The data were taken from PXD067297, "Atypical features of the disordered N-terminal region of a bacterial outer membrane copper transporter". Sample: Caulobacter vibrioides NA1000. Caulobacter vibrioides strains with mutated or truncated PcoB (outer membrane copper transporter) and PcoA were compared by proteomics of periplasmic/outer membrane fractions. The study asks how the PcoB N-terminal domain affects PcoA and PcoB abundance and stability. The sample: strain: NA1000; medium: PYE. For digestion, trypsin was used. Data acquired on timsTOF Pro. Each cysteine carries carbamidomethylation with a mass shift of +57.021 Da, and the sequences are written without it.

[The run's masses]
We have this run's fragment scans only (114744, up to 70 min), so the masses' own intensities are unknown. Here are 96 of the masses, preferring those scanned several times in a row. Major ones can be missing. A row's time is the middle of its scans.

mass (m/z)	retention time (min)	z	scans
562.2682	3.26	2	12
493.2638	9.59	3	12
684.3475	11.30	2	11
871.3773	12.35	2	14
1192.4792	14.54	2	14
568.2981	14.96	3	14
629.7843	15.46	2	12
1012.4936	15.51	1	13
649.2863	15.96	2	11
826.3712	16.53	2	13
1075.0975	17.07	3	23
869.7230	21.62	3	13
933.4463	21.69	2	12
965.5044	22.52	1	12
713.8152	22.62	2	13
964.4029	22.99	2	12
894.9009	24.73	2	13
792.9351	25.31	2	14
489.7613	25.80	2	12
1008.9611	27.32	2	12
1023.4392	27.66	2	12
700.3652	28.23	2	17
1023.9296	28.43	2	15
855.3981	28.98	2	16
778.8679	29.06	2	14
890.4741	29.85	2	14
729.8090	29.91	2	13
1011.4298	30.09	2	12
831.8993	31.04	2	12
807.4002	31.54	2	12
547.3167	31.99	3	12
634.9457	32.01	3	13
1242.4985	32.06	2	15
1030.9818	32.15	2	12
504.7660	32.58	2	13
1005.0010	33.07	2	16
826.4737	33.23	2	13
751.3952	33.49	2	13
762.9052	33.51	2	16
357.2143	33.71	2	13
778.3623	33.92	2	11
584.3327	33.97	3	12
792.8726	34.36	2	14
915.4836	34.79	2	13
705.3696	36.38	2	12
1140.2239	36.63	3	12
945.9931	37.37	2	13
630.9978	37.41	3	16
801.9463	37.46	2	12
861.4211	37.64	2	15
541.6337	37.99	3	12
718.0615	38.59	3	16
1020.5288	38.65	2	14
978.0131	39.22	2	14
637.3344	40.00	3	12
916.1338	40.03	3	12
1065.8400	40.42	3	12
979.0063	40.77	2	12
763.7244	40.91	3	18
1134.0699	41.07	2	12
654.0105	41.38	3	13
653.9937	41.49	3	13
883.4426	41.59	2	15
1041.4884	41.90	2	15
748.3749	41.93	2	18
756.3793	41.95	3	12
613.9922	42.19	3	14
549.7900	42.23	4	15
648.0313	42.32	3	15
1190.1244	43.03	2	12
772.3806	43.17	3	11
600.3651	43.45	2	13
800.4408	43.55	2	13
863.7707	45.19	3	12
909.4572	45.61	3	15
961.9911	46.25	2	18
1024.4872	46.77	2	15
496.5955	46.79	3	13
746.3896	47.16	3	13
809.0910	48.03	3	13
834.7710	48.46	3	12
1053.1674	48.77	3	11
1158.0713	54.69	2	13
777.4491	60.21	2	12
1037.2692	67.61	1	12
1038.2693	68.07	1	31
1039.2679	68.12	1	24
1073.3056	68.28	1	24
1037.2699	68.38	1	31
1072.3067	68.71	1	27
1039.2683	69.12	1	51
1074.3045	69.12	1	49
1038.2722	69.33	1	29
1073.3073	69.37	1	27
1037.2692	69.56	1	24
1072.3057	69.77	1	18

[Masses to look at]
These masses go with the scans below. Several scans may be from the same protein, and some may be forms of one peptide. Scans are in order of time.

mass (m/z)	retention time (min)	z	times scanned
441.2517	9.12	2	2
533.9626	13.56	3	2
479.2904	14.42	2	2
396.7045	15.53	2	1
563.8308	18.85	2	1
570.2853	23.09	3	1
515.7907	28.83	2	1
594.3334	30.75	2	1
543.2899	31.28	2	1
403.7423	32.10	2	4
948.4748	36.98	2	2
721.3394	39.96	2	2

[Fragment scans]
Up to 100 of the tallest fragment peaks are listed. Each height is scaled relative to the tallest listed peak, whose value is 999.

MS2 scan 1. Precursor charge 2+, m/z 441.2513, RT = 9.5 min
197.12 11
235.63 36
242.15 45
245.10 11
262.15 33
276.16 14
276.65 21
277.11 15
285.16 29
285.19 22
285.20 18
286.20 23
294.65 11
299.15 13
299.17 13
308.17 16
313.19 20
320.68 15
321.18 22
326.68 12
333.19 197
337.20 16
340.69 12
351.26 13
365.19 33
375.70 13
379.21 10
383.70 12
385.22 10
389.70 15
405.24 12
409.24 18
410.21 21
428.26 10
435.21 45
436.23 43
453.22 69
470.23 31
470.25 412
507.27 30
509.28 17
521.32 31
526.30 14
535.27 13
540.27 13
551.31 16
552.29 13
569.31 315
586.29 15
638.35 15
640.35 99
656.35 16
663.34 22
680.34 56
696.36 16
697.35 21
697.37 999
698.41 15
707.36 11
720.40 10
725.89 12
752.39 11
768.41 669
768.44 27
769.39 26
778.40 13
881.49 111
Fragment ions:
262.15	y2 +SR
333.19	y3 +A
470.25	y4 +H
235.63	y4++
569.31	y5 +V
285.16	y5++
640.35	y6 +A
320.68	y6++
697.37	y7 +G
768.41	y8 +A
242.15	b3 +LAG
313.19	b4 +A
453.22	y4-NH3
551.31	y5-H2O
552.29	y5-NH3
276.16	y5-H2O++
680.34	y7-NH3
375.70	y8-H2O++
285.19	a4
881.49	precursor
299.17	internal AGAV
308.17	internal AVH
379.21	internal AVHA
Top candidate: LAGAVHASR
Chance of being right: 99%
Competing matches: none in contention
From: LytTr DNA-binding domain protein (CCNA_00333, A0A0H3C5M7)

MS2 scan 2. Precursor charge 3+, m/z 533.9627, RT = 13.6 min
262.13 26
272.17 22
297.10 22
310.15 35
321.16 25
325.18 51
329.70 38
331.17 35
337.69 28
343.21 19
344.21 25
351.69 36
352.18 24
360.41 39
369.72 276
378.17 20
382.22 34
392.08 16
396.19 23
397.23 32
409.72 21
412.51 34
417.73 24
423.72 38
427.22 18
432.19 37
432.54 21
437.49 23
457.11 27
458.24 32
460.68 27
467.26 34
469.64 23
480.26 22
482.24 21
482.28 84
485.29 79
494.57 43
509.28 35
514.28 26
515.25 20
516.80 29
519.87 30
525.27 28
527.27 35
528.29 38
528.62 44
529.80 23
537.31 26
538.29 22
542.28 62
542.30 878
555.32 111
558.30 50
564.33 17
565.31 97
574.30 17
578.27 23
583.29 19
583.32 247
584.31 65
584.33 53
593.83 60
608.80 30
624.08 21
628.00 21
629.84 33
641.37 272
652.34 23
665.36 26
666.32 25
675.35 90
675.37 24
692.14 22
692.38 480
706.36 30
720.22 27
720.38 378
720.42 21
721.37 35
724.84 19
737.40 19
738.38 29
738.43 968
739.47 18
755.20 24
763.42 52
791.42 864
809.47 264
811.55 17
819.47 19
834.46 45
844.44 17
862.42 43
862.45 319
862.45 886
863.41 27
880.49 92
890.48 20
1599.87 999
Fragment ions:
272.17	y2 +PR
343.21	y3 +A
485.29	y5 +AA
542.30	y6 +G
641.37	y7 +V
738.43	y8 +P
369.72	y8++
809.47	y9 +A
880.49	y10 +A
509.28	y11++ +H
482.28	b4
583.32	b5 +T
720.38	b6 +H
791.42	b7 +A
862.45	b8 +A
480.26	b9++ +P
529.80	b10++ +V
558.30	b11++ +G
593.83	b12++ +A
397.23	y4-NH3
665.36	y14-NH3++
565.31	b5-H2O
351.69	b6-H2O++
352.18	b6-NH3++
844.44	b8-H2O
692.38	a6
763.42	a7
834.46	a8
528.29	precursor-NH3+++
1599.87	precursor
310.15	internal THA
427.22	internal PVET
467.26	internal PVGAAA
Top candidate: RPVETHAAPVGAAAPR
Chance of being right: 99%
Competing matches: none in contention
From: LytTr DNA-binding domain protein (CCNA_00333, A0A0H3C5M7)

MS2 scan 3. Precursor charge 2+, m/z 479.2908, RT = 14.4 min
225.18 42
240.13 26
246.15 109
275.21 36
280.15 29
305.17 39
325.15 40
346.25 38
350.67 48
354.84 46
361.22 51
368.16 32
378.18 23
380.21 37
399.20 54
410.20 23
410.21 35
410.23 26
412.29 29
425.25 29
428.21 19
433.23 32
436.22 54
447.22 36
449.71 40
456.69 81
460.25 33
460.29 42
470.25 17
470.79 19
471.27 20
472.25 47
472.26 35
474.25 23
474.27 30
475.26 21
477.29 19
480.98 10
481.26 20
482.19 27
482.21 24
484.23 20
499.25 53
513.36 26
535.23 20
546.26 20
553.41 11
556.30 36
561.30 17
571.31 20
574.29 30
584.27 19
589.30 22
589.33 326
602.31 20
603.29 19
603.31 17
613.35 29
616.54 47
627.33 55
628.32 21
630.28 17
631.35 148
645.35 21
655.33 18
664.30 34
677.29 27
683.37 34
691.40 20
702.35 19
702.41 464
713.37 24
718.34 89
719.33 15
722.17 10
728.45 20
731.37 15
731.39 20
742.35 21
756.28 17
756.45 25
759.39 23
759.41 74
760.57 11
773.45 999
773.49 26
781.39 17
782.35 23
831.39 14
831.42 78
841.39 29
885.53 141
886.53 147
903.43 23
Fragment ions:
275.21	y2 +KK
346.25	y3 +A
460.29	y4 +N
589.33	y5 +E
702.41	y6 +L
773.45	y7 +A
886.53	y8 +L
683.37	b7
571.31	y5-H2O
428.21	internal ALEN
Top candidate: ALALENAKK
Chance of being right: 99%
Competing matches: none in contention
From: Acetoacetyl-CoA reductase (CCNA_00545, A0A0H3C629)

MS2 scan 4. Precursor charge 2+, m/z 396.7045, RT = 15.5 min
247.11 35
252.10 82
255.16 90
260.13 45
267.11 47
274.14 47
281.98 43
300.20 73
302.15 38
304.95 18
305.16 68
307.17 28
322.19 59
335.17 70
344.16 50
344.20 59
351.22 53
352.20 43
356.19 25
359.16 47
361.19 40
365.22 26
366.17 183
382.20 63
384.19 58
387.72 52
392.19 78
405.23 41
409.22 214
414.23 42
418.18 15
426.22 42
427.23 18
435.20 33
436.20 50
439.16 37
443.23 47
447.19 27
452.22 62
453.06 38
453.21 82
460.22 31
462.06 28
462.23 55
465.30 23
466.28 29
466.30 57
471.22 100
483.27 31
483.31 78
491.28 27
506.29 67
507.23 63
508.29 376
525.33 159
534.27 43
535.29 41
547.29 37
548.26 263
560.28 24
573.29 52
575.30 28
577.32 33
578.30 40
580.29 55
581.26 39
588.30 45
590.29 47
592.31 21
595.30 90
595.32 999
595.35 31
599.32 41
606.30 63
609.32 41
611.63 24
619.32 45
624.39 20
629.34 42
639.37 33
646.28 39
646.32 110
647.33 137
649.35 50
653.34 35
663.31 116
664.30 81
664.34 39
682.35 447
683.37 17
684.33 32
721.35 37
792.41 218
Fragment ions:
322.19	y2 +FR
409.22	y3 +S
577.32	y5 +PA
664.34	y6 +S
384.19	b4
471.22	b5 +S
305.16	y2-NH3
392.19	y3-NH3
560.28	y5-NH3
646.32	y6-H2O
647.33	y6-NH3
366.17	b4-H2O
453.21	b5-H2O
Top candidate: QSPASFR
Chance of being right: 85%
Competing matches: none in contention
From: LytTr DNA-binding domain protein (CCNA_00333, A0A0H3C5M7)

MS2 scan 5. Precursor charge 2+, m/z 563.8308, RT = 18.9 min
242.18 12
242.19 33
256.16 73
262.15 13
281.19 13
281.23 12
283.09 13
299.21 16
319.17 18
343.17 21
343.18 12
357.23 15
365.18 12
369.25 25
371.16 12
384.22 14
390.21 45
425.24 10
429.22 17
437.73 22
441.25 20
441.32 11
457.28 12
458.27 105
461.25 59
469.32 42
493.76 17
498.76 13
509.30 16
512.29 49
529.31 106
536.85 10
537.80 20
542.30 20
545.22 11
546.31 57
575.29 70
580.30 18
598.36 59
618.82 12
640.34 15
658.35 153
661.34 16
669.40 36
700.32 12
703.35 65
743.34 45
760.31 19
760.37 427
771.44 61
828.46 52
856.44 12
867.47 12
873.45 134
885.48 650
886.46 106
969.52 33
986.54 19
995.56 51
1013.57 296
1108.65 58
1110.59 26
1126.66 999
Fragment ions:
262.15	y2 +SR
458.27	y4 +PV
529.31	y5 +A
658.35	y6 +E
771.44	y7 +L
828.46	y8 +G
885.48	y9 +G
1013.57	y10 +K
242.19	b2 +LK
299.21	b3 +G
469.32	b5 +GL
598.36	b6 +E
669.40	b7 +A
441.25	y4-NH3
512.29	y5-NH3
640.34	y6-H2O
867.47	y9-H2O
995.56	y10-H2O
281.19	b3-H2O
441.32	a5
1126.66	precursor
Top candidate: LKGGLEAPVSR
Chance of being right: 99%
Competing matches: none in contention
From: LytTr DNA-binding domain protein (CCNA_00333, A0A0H3C5M7)
Probably co-isolated: AALIGQNAASGR (2+, m/z 564.81): b3 256.16, b4 369.25, y4 390.21, y5 461.25, y6 575.29, y7 703.35, y8 760.37, y9 873.45, y10 986.54

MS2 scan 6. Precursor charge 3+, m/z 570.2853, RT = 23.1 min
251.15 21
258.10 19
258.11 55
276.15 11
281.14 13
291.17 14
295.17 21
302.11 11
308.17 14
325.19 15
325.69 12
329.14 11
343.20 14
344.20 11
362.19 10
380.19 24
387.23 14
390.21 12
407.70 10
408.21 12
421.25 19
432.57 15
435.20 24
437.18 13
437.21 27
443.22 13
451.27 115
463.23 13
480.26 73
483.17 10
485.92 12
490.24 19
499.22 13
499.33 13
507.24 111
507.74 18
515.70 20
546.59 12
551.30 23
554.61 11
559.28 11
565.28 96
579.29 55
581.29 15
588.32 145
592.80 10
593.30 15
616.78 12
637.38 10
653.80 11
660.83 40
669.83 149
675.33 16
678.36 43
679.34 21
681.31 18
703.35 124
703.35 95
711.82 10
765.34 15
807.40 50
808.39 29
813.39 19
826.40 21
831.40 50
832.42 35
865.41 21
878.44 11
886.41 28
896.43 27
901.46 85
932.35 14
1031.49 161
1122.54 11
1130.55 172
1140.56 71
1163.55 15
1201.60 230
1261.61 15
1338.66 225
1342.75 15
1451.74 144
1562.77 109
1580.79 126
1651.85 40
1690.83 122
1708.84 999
Fragment ions:
451.27	y3 +YLR
588.32	y4 +H
703.35	y5 +D
831.40	y6 +Q
1031.49	y8 +EA
1130.55	y9 +V
1201.60	y10 +A
1338.66	y11 +H
669.83	y11++
1451.74	y12 +L
1580.79	y13 +E
1651.85	y14 +A
826.40	y14++
258.11	b3 +GAE
579.29	b6 +LHA
678.36	b7 +V
807.40	b8 +E
878.44	b9 +A
813.39	y6-H2O
407.70	y6-NH3++
443.22	y7-NH3++
507.24	y8-H2O++
507.74	y8-NH3++
592.80	y10-NH3++
660.83	y11-H2O++
1562.77	y13-H2O
490.24	b5-H2O
551.30	a6
1708.84	precursor
251.15	internal LH
329.14	internal EAQ
380.19	internal ELH
421.25	internal LHAV
437.21	internal HAVE
Top candidate: GAELHAVEAQDHYLR
Chance of being right: 99%
Competing matches: none in contention
From: LytTr DNA-binding domain protein (CCNA_00333, A0A0H3C5M7)

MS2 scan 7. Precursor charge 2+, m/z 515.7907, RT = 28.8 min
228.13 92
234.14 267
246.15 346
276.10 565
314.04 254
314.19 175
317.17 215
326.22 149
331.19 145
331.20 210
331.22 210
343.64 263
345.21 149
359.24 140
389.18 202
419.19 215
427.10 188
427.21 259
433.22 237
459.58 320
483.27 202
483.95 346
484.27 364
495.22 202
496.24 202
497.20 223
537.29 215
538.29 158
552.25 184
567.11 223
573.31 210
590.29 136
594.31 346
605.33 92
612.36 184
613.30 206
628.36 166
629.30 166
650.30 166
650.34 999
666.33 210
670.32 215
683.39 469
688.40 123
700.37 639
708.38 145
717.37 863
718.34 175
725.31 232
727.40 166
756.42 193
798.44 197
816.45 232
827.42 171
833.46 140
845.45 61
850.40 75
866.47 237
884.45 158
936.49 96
Fragment ions: none made
Top candidate: no reliable match

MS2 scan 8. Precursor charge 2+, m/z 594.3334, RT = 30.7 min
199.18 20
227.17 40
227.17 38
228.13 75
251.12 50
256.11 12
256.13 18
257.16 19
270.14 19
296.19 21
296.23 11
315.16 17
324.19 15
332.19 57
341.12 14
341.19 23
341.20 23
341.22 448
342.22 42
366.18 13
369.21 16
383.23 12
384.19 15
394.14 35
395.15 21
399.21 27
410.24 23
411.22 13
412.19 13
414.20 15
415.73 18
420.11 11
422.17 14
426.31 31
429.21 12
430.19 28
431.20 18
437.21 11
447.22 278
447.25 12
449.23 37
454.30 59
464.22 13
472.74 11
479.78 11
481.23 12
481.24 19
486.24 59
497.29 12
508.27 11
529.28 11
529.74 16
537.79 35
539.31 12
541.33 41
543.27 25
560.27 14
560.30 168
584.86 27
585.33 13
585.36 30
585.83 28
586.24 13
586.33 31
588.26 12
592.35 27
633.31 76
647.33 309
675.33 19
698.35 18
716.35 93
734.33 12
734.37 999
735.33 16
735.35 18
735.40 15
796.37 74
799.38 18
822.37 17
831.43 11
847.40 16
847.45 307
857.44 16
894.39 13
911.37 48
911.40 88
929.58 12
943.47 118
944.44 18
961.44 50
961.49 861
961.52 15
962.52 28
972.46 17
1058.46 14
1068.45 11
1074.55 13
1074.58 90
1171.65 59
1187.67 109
Fragment ions:
332.19	y3 +GQK
447.22	y4 +N(+0.98)
560.30	y5 +I
647.33	y6 +S
734.37	y7 +S
847.45	y8 +I
961.49	y9 +N
1074.58	y10 +I
537.79	y10++
227.17	b2 +II
341.22	b3 +N
454.30	b4 +I
541.33	b5 +S
257.16	y2-H2O
315.16	y3-NH3
430.19	y4-NH3
472.74	y9-NH3++
324.19	b3-NH3
199.18	a2
426.31	a4
585.33	precursor-H2O++
585.83	precursor-NH3++
414.20	internal IN(+0.98)GQ
586.33	precursor-NH3++ isotope
Top candidate: IINISSIN(+0.98)GQK
Chance of being right: 98%
Competing matches: none in contention
From: Acetoacetyl-CoA reductase (CCNA_00545, A0A0H3C629)

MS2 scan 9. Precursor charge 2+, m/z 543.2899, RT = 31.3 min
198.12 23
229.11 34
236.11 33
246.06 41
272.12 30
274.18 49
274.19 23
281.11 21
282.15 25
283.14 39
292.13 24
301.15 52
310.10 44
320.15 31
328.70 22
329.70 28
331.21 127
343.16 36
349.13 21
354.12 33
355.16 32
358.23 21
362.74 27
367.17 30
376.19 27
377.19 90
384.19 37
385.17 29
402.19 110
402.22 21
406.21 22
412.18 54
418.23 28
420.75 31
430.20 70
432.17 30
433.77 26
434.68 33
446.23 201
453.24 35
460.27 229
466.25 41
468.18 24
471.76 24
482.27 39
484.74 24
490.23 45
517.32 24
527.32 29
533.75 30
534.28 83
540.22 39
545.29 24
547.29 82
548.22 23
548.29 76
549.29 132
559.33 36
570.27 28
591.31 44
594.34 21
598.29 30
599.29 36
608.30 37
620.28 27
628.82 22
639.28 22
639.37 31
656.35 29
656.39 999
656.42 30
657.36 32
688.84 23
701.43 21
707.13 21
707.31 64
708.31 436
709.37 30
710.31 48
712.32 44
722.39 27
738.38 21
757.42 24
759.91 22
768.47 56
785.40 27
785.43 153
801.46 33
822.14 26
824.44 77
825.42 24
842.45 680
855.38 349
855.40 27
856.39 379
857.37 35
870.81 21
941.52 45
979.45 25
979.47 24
Fragment ions:
274.19	y2 +VR
460.27	y3 +W
559.33	y4 +V
656.39	y5 +P
328.70	y5++
785.43	y6 +E
842.45	y7 +G
941.52	y8 +V
301.15	b4
430.20	b5 +E
639.37	y5-NH3
824.44	y7-H2O
825.42	y7-NH3
283.14	b4-H2O
412.18	b5-H2O
608.30	b7-H2O
534.28	precursor-H2O++
343.16	internal GVGE
Top candidate: SGVGEPVWVR
Chance of being right: 99%
Competing matches: none in contention
From: Death on curing toxin protein doc (doc, A0A0H3CDD2)

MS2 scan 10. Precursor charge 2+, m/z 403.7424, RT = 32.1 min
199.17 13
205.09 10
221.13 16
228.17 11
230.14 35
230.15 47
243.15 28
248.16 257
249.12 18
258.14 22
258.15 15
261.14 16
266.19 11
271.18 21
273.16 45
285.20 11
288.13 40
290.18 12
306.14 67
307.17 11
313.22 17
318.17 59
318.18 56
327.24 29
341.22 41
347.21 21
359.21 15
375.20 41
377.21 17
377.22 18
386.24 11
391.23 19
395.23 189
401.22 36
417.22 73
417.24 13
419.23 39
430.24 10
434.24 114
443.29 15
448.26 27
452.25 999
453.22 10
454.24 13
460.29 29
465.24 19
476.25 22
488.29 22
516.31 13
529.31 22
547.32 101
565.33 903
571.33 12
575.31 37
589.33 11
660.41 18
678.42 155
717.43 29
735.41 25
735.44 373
Fragment ions:
248.16	y2 +TK
395.23	y3 +F
452.25	y4 +G
565.33	y5 +I
678.42	y6 +L
735.44	y7 +G
230.15	y2-H2O
377.22	y3-H2O
434.24	y4-H2O
547.32	y5-H2O
660.41	y6-H2O
717.43	y7-H2O
221.13	internal FT-CO
249.12	internal FT
306.14	internal GFT
318.18	internal IGF
341.22	internal GLIG
419.23	internal IGFT
Top candidate: AGLIGFTK
Chance of being right: 99%
Competing matches: none in contention
From: Acetoacetyl-CoA reductase (CCNA_00545, A0A0H3C629)

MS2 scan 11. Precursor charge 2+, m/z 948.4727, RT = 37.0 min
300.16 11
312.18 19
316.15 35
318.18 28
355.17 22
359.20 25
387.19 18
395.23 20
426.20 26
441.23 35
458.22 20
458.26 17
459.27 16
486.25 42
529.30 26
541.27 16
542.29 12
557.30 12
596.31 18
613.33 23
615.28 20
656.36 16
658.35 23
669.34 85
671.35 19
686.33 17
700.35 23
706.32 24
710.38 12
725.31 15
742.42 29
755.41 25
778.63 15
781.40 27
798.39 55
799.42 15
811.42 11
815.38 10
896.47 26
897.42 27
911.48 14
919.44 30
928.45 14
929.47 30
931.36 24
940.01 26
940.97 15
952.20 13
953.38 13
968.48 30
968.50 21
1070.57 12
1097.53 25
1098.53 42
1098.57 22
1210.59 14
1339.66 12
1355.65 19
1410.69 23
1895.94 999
Fragment ions:
312.18	y2 +HR
669.34	y6
798.39	y7 +E
911.48	y8 +I
968.48	y9 +G
1097.53	y10 +E
1210.59	y11 +L
1339.66	y12 +E
1410.69	y13 +A
316.15	b3 +LSD
387.19	b4 +A
486.25	b5 +V
557.30	b6 +A
686.33	b7 +E
799.42	b8 +L
928.45	b9 +E
1098.57	b11 +GI
1355.65	b14 +EGA
781.40	b8-H2O
458.26	a5
1070.57	a11
1895.94	precursor
Top candidate: LSDAVAELEGIEGAQTHR
Chance of being right: 99%
Competing matches: none in contention
From: LytTr DNA-binding domain protein (CCNA_00333, A0A0H3C5M7)

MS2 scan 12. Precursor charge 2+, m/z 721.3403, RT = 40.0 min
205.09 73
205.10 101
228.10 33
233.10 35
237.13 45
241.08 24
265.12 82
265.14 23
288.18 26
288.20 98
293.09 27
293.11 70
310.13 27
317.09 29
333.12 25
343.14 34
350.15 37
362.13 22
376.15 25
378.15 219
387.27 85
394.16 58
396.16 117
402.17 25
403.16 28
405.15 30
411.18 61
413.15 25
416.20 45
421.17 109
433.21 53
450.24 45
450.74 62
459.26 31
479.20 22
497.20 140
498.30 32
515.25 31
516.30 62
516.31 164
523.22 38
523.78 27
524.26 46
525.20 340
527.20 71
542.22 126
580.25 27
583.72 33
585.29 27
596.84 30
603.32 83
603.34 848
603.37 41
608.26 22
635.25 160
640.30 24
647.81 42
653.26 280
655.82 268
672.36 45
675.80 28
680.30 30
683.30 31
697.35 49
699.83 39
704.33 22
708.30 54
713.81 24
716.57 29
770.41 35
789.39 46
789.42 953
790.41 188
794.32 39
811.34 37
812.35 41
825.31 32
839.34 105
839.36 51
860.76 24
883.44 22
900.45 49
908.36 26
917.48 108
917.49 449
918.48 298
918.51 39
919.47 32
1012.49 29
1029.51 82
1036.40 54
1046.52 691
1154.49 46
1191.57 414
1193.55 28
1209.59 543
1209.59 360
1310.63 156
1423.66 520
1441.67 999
Fragment ions:
288.20	y2 +IR
387.27	y3 +V
516.31	y4 +E
603.34	y5 +S
789.42	y6 +W
917.49	y7 +Q
1046.52	y8 +E
523.78	y8++
1209.59	y9 +Y
1310.63	y10 +T
655.82	y10++
233.10	b2 +MT
396.16	b3 +Y
525.20	b4 +E
653.26	b5 +Q
839.34	b6 +W
1154.49	b9 +SEV
498.30	y4-H2O
900.45	y7-NH3
450.24	y7-H2O++
450.74	y7-NH3++
1029.51	y8-NH3
515.25	y8-NH3++
1191.57	y9-H2O
378.15	b3-H2O
635.25	b5-H2O
908.36	b7-H2O
205.10	a2
811.34	a6
1441.67	precursor
265.12	internal TY
376.15	internal TYE-H2O
394.16	internal TYE
403.16	internal WSE
421.17	internal YEQ
918.48	y7 isotope
Top candidate: MTYEQWSEVIR
Chance of being right: 99%
Competing matches: none in contention
From: Acetoacetyl-CoA reductase (CCNA_00545, A0A0H3C629)

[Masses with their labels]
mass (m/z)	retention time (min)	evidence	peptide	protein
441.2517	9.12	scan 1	LAGAVHASR	LytTr DNA-binding domain protein (A0A0H3C5M7)
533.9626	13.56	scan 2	RPVETHAAPVGAAAPR	LytTr DNA-binding domain protein (A0A0H3C5M7)
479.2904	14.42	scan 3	ALALENAKK	Acetoacetyl-CoA reductase (A0A0H3C629)
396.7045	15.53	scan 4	QSPASFR	LytTr DNA-binding domain protein (A0A0H3C5M7)
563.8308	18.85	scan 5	LKGGLEAPVSR	LytTr DNA-binding domain protein (A0A0H3C5M7)
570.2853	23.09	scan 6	GAELHAVEAQDHYLR	LytTr DNA-binding domain protein (A0A0H3C5M7)
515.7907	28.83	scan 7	unknown	-
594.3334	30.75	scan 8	IINISSIN(+0.98)GQK	Acetoacetyl-CoA reductase (A0A0H3C629)
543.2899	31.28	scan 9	SGVGEPVWVR	doc
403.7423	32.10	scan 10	AGLIGFTK	Acetoacetyl-CoA reductase (A0A0H3C629)
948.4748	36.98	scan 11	LSDAVAELEGIEGAQTHR	LytTr DNA-binding domain protein (A0A0H3C5M7)
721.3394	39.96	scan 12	MTYEQWSEVIR	Acetoacetyl-CoA reductase (A0A0H3C629)

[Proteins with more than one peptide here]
- Scans 1, 2, 4, 5, 6 and 11: 6 peptides of LytTr DNA-binding domain protein (CCNA_00333, A0A0H3C5M7). These scans cover residues 12-18, 21-29, 159-174, 185-199, 213-230 and 253-263 of its 275 residues.
- Scans 3, 8, 10 and 12: 4 peptides of Acetoacetyl-CoA reductase (CCNA_00545, A0A0H3C629). These scans cover residues 94-104, 129-139 and 152-168 of its 240 residues.